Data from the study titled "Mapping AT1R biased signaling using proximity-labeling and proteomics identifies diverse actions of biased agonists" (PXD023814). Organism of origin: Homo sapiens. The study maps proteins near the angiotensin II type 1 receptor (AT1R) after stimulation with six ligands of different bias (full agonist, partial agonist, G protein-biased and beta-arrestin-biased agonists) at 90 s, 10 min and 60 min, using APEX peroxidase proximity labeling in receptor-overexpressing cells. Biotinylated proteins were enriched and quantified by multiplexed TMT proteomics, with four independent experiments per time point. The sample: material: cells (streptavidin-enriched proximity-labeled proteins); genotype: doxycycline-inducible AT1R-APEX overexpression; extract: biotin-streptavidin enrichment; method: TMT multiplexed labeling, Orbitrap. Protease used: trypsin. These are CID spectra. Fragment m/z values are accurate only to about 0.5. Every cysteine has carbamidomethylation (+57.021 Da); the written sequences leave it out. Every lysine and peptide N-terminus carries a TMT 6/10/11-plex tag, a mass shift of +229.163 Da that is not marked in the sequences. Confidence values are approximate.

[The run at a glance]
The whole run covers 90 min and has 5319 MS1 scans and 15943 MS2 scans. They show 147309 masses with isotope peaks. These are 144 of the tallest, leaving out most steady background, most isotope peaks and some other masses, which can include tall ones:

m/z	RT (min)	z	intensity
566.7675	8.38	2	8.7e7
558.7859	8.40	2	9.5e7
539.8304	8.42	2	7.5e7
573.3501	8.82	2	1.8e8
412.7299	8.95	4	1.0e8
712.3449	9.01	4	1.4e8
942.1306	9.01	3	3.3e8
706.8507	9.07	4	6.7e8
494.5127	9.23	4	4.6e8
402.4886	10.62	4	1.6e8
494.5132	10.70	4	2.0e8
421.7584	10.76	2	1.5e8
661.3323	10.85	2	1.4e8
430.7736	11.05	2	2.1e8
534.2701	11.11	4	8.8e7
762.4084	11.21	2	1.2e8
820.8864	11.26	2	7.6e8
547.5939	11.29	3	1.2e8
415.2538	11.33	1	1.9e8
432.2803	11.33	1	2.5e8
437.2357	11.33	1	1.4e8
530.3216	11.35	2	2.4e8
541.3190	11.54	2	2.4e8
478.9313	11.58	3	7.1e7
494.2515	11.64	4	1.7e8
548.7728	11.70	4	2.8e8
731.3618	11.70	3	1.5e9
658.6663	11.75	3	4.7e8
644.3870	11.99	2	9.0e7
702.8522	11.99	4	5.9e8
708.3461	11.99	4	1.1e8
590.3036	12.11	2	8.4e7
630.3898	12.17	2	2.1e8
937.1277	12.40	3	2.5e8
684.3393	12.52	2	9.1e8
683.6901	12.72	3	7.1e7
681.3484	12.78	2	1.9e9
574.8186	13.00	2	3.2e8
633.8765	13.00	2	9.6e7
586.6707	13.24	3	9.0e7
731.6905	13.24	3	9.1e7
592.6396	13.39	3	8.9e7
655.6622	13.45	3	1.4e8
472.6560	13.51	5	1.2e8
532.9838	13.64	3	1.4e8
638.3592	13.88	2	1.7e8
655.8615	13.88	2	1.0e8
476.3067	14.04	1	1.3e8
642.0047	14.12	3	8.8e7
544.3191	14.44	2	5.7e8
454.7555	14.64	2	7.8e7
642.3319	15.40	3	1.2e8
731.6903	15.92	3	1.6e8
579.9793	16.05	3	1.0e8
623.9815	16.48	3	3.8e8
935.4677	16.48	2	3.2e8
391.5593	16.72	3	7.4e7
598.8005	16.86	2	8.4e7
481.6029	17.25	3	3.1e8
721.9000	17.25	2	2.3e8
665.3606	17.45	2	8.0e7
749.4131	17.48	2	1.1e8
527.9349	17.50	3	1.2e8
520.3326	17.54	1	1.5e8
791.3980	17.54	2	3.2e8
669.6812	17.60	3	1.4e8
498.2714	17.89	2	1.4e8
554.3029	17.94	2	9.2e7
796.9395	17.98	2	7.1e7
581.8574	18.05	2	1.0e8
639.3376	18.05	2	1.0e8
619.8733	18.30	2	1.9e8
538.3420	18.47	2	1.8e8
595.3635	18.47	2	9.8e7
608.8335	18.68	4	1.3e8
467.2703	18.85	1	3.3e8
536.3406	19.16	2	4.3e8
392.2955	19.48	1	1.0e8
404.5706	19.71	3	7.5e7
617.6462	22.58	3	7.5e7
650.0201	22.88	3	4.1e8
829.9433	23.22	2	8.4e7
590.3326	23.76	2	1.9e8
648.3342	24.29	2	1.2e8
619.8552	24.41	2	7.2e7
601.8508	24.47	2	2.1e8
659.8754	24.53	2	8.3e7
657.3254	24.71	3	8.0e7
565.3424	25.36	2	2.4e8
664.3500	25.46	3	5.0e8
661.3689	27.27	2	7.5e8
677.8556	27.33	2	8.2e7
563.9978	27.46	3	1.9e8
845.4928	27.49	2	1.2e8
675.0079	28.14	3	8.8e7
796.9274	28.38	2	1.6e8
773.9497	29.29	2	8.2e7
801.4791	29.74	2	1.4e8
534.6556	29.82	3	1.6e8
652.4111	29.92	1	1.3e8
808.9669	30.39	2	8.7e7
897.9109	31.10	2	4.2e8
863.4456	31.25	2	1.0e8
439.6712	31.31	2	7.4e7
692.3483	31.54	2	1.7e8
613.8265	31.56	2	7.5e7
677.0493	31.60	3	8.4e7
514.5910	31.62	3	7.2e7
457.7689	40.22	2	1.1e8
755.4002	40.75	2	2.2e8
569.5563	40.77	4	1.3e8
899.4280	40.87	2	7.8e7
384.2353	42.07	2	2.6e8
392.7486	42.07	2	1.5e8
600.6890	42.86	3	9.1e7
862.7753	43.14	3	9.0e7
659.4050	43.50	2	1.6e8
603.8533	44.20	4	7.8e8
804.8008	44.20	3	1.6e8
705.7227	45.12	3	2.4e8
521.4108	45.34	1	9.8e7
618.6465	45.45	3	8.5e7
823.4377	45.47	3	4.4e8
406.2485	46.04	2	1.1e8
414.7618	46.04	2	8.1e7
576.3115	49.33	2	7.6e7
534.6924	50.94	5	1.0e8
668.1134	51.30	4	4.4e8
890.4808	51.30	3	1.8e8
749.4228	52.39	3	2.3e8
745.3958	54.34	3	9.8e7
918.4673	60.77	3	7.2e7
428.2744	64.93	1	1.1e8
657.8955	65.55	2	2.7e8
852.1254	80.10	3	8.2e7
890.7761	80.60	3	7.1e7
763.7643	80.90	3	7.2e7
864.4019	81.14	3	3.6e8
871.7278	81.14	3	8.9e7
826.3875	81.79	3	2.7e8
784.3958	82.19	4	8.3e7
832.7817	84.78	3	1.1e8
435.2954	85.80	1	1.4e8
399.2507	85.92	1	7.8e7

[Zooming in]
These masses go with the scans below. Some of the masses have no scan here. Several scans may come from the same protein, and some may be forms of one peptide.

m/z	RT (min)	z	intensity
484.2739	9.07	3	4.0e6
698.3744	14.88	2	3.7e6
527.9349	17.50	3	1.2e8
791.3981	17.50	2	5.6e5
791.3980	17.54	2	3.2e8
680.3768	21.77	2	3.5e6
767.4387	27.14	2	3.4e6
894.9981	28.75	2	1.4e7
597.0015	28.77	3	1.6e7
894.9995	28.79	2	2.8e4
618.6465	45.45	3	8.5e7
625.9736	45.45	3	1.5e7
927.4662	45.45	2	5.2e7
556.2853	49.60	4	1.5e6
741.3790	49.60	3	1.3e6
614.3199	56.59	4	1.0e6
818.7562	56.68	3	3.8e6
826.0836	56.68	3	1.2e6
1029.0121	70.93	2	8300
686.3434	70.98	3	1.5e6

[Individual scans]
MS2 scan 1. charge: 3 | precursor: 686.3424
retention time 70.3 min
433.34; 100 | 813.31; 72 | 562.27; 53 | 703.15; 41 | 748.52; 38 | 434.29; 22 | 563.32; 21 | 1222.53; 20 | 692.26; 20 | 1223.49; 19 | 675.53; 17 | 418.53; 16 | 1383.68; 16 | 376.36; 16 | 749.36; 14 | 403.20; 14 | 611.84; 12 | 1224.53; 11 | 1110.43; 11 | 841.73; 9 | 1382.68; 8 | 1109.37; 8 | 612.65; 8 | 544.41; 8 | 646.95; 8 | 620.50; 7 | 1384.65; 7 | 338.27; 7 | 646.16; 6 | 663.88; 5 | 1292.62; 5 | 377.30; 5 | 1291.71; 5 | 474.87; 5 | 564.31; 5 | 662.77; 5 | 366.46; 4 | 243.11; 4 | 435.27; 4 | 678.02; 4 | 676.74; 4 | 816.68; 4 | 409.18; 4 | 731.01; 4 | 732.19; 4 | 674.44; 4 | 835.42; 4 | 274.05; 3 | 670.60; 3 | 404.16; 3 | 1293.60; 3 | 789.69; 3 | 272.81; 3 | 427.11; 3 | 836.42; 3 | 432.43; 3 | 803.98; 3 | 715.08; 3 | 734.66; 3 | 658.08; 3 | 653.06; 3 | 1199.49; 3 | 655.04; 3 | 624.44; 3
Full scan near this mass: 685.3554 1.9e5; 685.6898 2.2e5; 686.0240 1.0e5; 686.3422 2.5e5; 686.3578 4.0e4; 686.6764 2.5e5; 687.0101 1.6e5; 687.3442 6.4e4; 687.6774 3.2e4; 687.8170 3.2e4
Fragment annotation:
y1	376.36
y2	562.27
y3	675.53
y3^2	338.27
y4	835.42
y4^2	418.53
y8^2	655.04
y9^2	703.15
b8	1222.53
b8^2	611.84
b9	1382.68
b9^2	692.26
b10^2	748.52
b11^2	841.73
y2-H2O	544.41
a3	624.44
y1+i	377.30
b8+i	1223.49
Suggested sequence: CYVPESCPCIWK
Chance of being right: 95%
Protein: Otogelin-like protein (OTOGL, Q3ZCN5)

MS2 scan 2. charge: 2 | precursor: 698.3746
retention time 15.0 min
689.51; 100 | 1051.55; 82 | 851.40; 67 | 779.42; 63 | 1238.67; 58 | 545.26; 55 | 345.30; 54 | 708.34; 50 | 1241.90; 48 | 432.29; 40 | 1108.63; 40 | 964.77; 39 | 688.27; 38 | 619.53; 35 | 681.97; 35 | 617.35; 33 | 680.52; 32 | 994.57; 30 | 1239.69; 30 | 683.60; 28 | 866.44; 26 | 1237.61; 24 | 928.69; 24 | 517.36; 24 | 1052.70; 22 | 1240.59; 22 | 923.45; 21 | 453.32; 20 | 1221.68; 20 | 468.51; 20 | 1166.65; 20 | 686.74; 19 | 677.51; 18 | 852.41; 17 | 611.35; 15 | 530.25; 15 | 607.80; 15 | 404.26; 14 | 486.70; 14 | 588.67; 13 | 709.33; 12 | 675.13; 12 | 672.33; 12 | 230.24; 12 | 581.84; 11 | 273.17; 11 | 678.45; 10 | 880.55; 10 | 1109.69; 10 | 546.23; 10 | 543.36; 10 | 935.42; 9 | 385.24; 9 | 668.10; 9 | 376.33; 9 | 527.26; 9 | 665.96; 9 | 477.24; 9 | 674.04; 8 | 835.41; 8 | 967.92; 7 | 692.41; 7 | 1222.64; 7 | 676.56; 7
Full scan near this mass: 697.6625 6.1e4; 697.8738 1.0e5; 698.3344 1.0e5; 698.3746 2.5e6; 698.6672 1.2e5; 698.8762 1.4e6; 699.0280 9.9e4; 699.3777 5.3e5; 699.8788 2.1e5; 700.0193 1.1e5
Fragment annotation:
y5	530.25
y6	617.35
y7	688.27
y8	851.40
y9	964.77
y10	1051.55
b1	345.30
b2	432.29
b3	545.26
b4	708.34
b5	779.42
b6	866.44
b7	923.45
b8	994.57
b9	1108.63
b10	1221.68
y3-NH3	385.24
b3-H2O	527.26
a2	404.26
a3	517.36
p-H2O^2	689.51
b3+i	546.23
b4+i	709.33
y8+i	852.41
y10+i	1052.70
b9+i	1109.69
b10+i	1222.64
Suggested sequence: DSLYASGANLR
Chance of being right: 99%
Protein: Adhesion G protein-coupled receptor L1 (ADGRL1, O94910)

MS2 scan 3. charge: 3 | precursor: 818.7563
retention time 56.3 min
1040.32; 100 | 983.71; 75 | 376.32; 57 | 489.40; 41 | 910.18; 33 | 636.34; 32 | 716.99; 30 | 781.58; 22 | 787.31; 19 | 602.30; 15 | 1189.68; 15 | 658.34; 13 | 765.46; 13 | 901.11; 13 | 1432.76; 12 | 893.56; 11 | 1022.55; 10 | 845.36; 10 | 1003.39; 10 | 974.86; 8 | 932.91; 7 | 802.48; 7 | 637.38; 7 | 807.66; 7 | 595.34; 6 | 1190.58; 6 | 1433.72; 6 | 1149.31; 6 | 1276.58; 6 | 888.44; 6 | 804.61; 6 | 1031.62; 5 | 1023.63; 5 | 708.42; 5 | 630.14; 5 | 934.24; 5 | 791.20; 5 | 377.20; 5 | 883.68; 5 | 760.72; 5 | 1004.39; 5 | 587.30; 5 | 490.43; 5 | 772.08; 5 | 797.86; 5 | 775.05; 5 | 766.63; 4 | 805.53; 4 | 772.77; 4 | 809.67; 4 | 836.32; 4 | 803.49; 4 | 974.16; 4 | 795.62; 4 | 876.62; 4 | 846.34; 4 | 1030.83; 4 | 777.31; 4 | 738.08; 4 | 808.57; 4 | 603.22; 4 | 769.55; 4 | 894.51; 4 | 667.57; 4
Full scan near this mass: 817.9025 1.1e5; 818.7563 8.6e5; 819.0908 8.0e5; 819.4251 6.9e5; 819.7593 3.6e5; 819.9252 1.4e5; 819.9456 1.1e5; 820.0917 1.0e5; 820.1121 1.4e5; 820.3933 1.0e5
Fragment annotation:
y1	376.32
y2	489.40
y3	636.34
y4	765.46
y6	893.56
y7	1022.55
b4	602.30
b6	787.31
b7	888.44
b8	1003.39
b9	1189.68
b9^2	595.34
b10	1276.58
b12	1432.76
b12^2	716.99
b13^2	781.58
b15^2	845.36
b16^2	910.18
b17^2	983.71
b18^2	1040.32
b11-H2O^2	658.34
b16-H2O^2	901.11
b17-H2O^2 or b17-NH3^2	974.86
y1+i	377.20
y2+i	490.43
b4+i	603.22
y3+i	637.38
y4+i	766.63
y6+i	894.51
b8+i	1004.39
y7+i	1023.63
b9+i	1190.58
Suggested sequence: ESGVGQTDWSGVEAGEFLK
Chance of being right: 99%
Protein: 182 kDa tankyrase-1-binding protein (TNKS1BP1, Q9C0C2)

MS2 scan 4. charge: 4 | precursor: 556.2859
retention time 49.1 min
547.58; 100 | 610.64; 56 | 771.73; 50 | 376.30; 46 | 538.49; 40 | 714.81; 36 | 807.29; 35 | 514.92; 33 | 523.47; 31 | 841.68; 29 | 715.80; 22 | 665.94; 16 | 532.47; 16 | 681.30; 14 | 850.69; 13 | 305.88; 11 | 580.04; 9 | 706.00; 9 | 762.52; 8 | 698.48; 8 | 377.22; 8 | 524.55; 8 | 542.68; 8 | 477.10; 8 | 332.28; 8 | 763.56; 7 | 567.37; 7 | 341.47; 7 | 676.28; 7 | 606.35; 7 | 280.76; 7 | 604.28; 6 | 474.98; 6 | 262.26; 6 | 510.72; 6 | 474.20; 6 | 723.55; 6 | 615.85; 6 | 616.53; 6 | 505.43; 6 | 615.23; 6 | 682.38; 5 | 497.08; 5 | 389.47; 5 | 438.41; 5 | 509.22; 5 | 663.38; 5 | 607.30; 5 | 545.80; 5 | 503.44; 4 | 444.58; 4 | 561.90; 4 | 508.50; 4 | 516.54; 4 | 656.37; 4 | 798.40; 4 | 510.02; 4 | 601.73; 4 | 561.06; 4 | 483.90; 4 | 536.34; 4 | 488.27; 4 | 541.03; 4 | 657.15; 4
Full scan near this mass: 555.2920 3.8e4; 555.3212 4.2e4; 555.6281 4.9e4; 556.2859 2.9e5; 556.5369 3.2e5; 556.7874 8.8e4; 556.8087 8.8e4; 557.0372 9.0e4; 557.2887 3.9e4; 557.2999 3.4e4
Fragment annotation:
y1	376.30
y2	523.47
y3	610.64
y3^2	305.88
y4	681.30
y8^2	580.04
y11^2	723.55
b4	676.28
b11^2	714.81
b12^2	771.73
b13^2	807.29
b14^2	850.69
b11-H2O^2	706.00
b12-H2O^2	762.52
b14-H2O^2	841.68
y1+i	377.22
y2+i	524.55
y4+i	682.38
Suggested sequence: ETTDTDTADQVIASFK with a sodium ion in place of a proton (+21.982 Da) (unlocalised)
Chance of being right: 90%
Protein: Alpha-actinin-4 (ACTN4, O43707)

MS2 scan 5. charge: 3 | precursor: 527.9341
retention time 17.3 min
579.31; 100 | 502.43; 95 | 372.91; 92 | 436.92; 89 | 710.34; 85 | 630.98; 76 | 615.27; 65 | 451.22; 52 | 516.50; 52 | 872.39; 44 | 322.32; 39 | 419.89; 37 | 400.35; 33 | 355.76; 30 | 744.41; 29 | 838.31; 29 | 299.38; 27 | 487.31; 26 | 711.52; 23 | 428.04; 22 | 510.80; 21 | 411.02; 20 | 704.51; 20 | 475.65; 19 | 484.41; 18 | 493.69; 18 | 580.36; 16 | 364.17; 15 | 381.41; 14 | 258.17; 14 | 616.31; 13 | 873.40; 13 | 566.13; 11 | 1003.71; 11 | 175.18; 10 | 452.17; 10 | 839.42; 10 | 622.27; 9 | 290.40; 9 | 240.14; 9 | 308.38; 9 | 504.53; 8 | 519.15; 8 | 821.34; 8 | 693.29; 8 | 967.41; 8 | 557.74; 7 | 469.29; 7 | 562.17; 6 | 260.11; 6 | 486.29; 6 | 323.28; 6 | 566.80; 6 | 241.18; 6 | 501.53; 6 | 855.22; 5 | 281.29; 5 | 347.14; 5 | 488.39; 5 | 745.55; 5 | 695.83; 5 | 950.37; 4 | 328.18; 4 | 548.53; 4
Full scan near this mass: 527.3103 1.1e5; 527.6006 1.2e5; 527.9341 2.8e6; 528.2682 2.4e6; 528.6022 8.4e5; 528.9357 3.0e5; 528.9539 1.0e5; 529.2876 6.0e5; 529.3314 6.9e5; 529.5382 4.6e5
Fragment annotation:
y1	175.18
y2	322.32
y3	451.22
y4	579.31
y4^2	290.40
y5	710.34
y5^2	355.76
y6	838.31
y6^2	419.89
y7	967.41
y7^2	484.41
y8^2	548.53
b2	400.35
b3	487.31
b4	615.27
b4^2	308.38
b5	744.41
b5^2	372.91
b6	872.39
b6^2	436.92
b7^2	502.43
b9^2	630.98
b10^2	704.51
y4-NH3	562.17
y5-NH3	693.29
y6-NH3	821.34
y7-NH3	950.37
b3-H2O	469.29
y3+i	452.17
b3+i	488.39
y4+i	580.36
b4+i	616.31
y5+i	711.52
b5+i	745.55
y6+i	839.42
b6+i	873.40
Suggested sequence: GISQEQMQEFR
Chance of being right: 99%
Protein: Alpha-actinin-4 (ACTN4, O43707)

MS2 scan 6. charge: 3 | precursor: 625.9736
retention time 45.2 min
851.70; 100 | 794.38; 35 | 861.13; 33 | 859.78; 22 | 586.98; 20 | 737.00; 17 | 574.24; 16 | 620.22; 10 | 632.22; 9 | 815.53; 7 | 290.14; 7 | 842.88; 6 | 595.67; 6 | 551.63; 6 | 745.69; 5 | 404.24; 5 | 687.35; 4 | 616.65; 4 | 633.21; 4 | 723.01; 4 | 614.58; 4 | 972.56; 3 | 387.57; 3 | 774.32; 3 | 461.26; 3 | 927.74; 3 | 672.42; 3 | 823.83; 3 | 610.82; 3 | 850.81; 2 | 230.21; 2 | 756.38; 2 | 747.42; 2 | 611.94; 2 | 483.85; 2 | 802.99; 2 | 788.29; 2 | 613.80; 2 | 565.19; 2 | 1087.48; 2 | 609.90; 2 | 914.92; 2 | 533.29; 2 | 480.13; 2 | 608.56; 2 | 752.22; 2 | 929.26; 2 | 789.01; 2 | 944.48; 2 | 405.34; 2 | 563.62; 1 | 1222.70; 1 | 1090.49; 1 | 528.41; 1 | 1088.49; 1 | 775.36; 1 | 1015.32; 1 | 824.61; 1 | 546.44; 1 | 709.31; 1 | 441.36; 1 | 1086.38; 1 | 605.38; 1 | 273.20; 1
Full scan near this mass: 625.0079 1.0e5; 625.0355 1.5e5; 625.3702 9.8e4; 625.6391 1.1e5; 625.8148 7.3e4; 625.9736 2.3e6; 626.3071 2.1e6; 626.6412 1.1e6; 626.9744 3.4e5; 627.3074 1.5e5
Fragment annotation:
y2	290.14
y3	404.24
y5	632.22
y9^2	551.63
y10^2	595.67
y13^2	788.29
b2	461.26
b3	574.24
b4	687.35
b5	774.32
b7	944.48
b10^2	672.42
b11^2	737.00
b12^2	794.38
b13^2	851.70
y10-NH3^2	586.98
b5-H2O	756.38
b9-H2O^2	613.80
p-H2O^3	620.22
y3+i	405.34
y5+i	633.21
b5+i	775.36
Suggested sequence: ACLISLGYDVENDR, carrying a sodium ion in place of a proton (+21.982 Da) at an undetermined site
Chance of being right: 90%
Protein: Alpha-actinin-4 (ACTN4, O43707)

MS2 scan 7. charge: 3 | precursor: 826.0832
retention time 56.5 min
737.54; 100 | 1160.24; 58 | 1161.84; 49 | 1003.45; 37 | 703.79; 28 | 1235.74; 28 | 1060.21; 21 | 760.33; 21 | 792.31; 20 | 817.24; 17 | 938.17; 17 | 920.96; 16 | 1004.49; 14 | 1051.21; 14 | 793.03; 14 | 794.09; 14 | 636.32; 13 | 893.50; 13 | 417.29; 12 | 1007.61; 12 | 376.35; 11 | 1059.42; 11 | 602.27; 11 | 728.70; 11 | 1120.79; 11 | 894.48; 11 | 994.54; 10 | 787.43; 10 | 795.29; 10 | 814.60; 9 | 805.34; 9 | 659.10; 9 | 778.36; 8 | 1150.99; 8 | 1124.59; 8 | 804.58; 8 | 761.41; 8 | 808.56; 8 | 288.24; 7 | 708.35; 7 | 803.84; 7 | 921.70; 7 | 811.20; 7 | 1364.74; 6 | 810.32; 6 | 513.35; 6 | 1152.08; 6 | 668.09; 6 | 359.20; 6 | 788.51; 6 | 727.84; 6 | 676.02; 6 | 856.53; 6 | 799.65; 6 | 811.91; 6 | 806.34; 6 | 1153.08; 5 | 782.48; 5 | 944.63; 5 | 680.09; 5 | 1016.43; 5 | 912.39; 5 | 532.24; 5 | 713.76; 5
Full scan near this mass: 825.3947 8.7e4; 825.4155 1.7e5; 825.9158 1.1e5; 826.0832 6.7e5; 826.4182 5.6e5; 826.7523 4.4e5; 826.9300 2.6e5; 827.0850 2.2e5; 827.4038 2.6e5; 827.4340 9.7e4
Compared with scan 3, the neutral mass is about 21.98 Da heavier. The peaks in common include that scan's b4, b8, y1 and y3. Moved by the same mass, divided by the ion's charge: that scan's b16^2 to 920.96, b17^2 to 994.54.
Fragment annotation:
y1	376.35
y3	636.32
y11^2	737.54
y15^2	938.17
y18^2	1059.42
b4	602.27
b8	1003.45
b14^2	817.24
b16^2	920.96
b17^2	994.54
y4 or b6	787.43
b18^2 or y18-NH3^2	1051.21
b8+i	1004.49
Suggested sequence: ESGVGQTDWSGVEAGEFLK with a sodium ion in place of a proton (+21.982 Da); the site is not settled
Chance of being right: 90%
Protein: 182 kDa tankyrase-1-binding protein (TNKS1BP1, Q9C0C2)

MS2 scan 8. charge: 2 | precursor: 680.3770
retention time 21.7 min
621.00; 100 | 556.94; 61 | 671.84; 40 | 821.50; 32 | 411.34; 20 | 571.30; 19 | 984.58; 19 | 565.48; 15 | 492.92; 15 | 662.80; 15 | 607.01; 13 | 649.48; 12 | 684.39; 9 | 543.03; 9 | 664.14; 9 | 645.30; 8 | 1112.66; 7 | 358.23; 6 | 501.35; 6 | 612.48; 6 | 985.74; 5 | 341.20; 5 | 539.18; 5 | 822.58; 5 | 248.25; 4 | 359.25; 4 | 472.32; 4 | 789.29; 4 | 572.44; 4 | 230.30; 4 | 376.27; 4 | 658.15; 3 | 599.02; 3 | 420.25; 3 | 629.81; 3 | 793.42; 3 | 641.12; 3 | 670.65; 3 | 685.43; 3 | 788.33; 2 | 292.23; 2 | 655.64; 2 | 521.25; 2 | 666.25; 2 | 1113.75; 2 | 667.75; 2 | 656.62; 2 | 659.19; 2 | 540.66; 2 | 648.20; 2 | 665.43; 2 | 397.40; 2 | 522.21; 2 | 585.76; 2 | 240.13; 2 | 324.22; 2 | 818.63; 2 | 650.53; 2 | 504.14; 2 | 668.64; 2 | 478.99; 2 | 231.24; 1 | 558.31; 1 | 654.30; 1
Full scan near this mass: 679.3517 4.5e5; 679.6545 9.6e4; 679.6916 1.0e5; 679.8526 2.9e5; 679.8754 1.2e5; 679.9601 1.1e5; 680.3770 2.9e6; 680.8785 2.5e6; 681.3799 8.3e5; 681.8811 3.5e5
Fragment annotation:
y2	248.25
y3	376.27
y4	539.18
y6	789.29
y8^2	501.35
b2	472.32
b3	571.30
b4	684.39
b5	821.50
b5^2	411.34
b6	984.58
b7	1112.66
b7^2	556.94
b8^2	621.00
y3-H2O	358.23
y4-H2O	521.25
y5-H2O	658.15
p-H2O^2	671.84
b3+i	572.44
b4+i	685.43
b5+i	822.58
b6+i	985.74
b7+i	1113.75
Suggested sequence: ELVLHYQQT
Chance of being right: 99%
Protein: Phosphatidylinositol 3-kinase regulatory subunit gamma (PIK3R3, Q92569)

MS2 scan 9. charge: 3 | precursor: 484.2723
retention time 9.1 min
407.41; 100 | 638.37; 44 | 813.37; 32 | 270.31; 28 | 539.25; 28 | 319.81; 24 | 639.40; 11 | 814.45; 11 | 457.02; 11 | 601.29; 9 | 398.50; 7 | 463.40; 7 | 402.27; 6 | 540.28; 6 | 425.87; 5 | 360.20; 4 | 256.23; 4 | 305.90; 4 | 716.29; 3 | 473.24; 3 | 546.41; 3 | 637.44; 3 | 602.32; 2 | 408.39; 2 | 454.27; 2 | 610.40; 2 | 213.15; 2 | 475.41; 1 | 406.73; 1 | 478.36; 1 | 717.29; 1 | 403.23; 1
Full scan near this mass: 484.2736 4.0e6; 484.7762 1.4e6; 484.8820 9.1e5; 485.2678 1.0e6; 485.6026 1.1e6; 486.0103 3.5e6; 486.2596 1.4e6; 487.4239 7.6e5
Fragment annotation:
y3	360.20
y4	473.24
y6	601.29
y7	716.29
y8	813.37
y8^2	407.41
y9^2	457.02
b2	402.27
b3	539.25
b3^2	270.31
b4	638.37
b4^2	319.81
b6^2	425.87
b7^2	454.27
b9^2	546.41
a4	610.40
b2+i	403.23
b3+i	540.28
y6+i	602.32
b4+i	639.40
y7+i	717.29
y8+i	814.45
Suggested sequence: TAHVPDGALGQR
Chance of being right: 99%
Protein: 182 kDa tankyrase-1-binding protein (TNKS1BP1, Q9C0C2)

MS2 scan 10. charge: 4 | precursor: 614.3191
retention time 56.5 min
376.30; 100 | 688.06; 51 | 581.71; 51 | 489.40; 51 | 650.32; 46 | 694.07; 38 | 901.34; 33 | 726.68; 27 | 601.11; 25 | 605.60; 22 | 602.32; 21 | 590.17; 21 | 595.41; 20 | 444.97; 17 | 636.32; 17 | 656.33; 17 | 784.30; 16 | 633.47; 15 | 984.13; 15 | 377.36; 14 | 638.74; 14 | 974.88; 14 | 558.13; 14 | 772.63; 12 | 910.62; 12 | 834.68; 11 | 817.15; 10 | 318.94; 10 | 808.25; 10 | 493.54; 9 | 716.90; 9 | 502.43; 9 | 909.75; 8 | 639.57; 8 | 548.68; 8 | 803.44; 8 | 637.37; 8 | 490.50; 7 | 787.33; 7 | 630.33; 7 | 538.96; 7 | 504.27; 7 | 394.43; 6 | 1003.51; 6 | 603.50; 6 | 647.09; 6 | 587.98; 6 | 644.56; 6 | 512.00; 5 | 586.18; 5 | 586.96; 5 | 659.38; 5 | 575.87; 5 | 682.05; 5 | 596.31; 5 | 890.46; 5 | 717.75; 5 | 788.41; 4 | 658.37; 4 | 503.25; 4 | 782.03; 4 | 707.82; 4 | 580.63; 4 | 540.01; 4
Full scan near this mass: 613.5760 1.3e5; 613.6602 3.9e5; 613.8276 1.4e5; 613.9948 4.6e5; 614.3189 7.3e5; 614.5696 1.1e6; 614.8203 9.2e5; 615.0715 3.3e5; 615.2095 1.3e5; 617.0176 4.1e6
Same neutral mass as scan 3, in a different charge state and at about the same time. Recurring here: scan 3's b6, b8, b9^2, b12^2, y1, y2 and y3.
Fragment annotation:
y1	376.30
y2	489.40
y3	636.32
y3^2	318.94
y9^2	590.17
y10^2	633.47
y11^2	726.68
y12^2	784.30
y13^2	834.68
b5	659.38
b6	787.33
b8	1003.51
b9^2	595.41
b10^2	638.74
b12^2	716.90
b14^2	817.15
b13-H2O^2	772.63
y1+i	377.36
y2+i	490.50
y3+i	637.37
b6+i	788.41
Suggested sequence: ESGVGQTDWSGVEAGEFLK
Chance of being right: 99%
Protein: 182 kDa tankyrase-1-binding protein (TNKS1BP1, Q9C0C2)

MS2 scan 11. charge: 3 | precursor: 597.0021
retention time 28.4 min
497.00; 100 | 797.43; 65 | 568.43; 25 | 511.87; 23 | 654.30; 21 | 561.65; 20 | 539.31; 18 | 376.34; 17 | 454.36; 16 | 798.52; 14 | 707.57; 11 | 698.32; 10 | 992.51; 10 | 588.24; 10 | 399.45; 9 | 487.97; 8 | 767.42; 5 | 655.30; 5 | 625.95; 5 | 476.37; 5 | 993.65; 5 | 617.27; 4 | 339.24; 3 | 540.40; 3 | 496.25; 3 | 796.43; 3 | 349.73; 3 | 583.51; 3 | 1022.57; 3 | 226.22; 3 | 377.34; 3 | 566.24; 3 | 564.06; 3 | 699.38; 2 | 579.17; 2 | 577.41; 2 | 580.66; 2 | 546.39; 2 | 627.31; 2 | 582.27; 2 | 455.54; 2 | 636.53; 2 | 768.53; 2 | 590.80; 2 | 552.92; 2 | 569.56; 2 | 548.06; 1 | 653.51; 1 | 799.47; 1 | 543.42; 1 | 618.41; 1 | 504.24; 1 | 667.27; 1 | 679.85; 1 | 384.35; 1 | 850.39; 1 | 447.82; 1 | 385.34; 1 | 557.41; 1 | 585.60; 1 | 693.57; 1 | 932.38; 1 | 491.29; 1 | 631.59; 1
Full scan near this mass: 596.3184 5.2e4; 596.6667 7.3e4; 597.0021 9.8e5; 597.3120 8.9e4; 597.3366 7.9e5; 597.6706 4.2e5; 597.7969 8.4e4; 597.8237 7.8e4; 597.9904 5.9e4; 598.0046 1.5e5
Fragment annotation:
y1	376.34
y2	539.31
y3	654.30
y4	767.42
y7	992.51
y7^2	497.00
b5	698.32
b6	797.43
b6^2	399.45
b8^2	476.37
b9	1022.57
b9^2	511.87
b10^2	568.43
b11^2	625.95
b12^2 or y12-H2O^2	707.57
y1+i	377.34
y2+i	540.40
y3+i	655.30
b5+i	699.38
y4+i	768.53
b6+i	798.52
y7+i	993.65
Suggested sequence: QGPDAVPGALDYK
Chance of being right: 99%
Protein: Alpha-actinin-4 (ACTN4, O43707)

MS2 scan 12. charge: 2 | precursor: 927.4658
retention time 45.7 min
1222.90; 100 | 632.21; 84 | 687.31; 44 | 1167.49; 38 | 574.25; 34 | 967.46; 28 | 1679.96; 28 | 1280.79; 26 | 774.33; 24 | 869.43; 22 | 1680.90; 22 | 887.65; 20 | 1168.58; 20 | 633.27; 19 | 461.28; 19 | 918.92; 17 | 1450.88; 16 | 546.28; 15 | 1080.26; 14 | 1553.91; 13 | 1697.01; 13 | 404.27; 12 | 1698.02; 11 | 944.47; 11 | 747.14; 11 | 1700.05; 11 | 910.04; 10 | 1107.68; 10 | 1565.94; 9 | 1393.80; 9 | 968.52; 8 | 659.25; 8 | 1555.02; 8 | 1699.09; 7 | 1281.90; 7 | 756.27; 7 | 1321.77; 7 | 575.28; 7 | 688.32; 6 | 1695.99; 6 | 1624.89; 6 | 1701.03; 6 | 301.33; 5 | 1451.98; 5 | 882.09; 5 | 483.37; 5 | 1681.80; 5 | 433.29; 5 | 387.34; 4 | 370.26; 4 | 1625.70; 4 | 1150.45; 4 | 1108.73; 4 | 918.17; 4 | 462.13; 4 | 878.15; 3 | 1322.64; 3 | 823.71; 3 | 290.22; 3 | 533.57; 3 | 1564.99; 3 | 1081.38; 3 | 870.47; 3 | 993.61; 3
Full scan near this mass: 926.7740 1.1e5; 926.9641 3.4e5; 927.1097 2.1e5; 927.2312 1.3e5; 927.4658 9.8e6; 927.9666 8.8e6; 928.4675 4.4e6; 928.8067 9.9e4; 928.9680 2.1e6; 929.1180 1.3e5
Compared with scan 6, this peptide measures about 21.98 Da lighter. Shared peaks include scan 6's b2, b3, b4, b5, b7, y2, y3 and y5.
Fragment annotation:
y2	290.22
y3	404.27
y5	632.21
y6	747.14
y8	967.46
y9	1080.26
y10	1167.49
y11	1280.79
y12	1393.80
y13	1553.91
b1	301.33
b2	461.28
b3	574.25
b4	687.31
b5	774.33
b6	887.65
b7	944.47
b8	1107.68
b9	1222.90
b10	1321.77
b11	1450.88
b12	1564.99
b13	1679.96
y3-NH3	387.34
y10-NH3	1150.45
b5-H2O	756.27
b6-H2O	869.43
a2	433.29
a3	546.28
b2+i	462.13
b3+i	575.28
y5+i	633.27
b4+i	688.32
b6-H2O+i	870.47
y8+i	968.52
y9+i	1081.38
b8+i	1108.73
y10+i	1168.58
y11+i	1281.90
b10+i	1322.64
b11+i	1451.98
y13+i	1555.02
b13+i	1680.90
Suggested sequence: ACLISLGYDVENDR
Chance of being right: 99%
Protein: Alpha-actinin-4 (ACTN4, O43707)

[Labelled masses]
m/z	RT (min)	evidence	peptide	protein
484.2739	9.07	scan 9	TAHVPDGALGQR	TNKS1BP1
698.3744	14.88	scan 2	DSLYASGANLR	ADGRL1
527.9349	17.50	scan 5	GISQEQMQEFR	ACTN4
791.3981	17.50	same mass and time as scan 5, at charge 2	GISQEQMQEFR	ACTN4
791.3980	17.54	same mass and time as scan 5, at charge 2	GISQEQMQEFR	ACTN4
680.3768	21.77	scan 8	ELVLHYQQT	PIK3R3
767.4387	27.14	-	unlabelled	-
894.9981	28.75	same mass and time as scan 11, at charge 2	QGPDAVPGALDYK	ACTN4
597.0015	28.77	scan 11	QGPDAVPGALDYK	ACTN4
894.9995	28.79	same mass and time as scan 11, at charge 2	QGPDAVPGALDYK	ACTN4
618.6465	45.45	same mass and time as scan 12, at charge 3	ACLISLGYDVENDR	ACTN4
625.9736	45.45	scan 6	ACLISLGYDVENDR with a sodium ion in place of a proton (+21.982 Da) (unlocalised)	ACTN4
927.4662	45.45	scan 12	ACLISLGYDVENDR	ACTN4
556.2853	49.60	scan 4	ETTDTDTADQVIASFK with a sodium ion in place of a proton (+21.982 Da); the site is not settled	ACTN4
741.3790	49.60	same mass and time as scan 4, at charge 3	ETTDTDTADQVIASFK, carrying a sodium ion in place of a proton (+21.982 Da) at an undetermined site	ACTN4
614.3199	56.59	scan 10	ESGVGQTDWSGVEAGEFLK	TNKS1BP1
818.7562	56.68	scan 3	ESGVGQTDWSGVEAGEFLK	TNKS1BP1
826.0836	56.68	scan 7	ESGVGQTDWSGVEAGEFLK + a sodium ion in place of a proton (+21.982 Da) (site open)	TNKS1BP1
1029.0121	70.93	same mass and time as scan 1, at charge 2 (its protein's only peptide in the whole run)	CYVPESCPCIWK	OTOGL (rests on one peptide)
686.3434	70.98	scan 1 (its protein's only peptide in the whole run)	CYVPESCPCIWK	OTOGL (rests on one peptide)

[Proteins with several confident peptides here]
- Scans 3, 7, 9 and 10: 2 peptides of 182 kDa tankyrase-1-binding protein (TNKS1BP1, Q9C0C2). These scans cover residues 1032-1043 and 1252-1270 of its 1729 residues.
- Scans 4, 5, 6, 11 and 12: 4 peptides of Alpha-actinin-4 (ACTN4, O43707). These scans cover residues 761-771, 792-805, 838-853 and 887-899 of its 911 residues.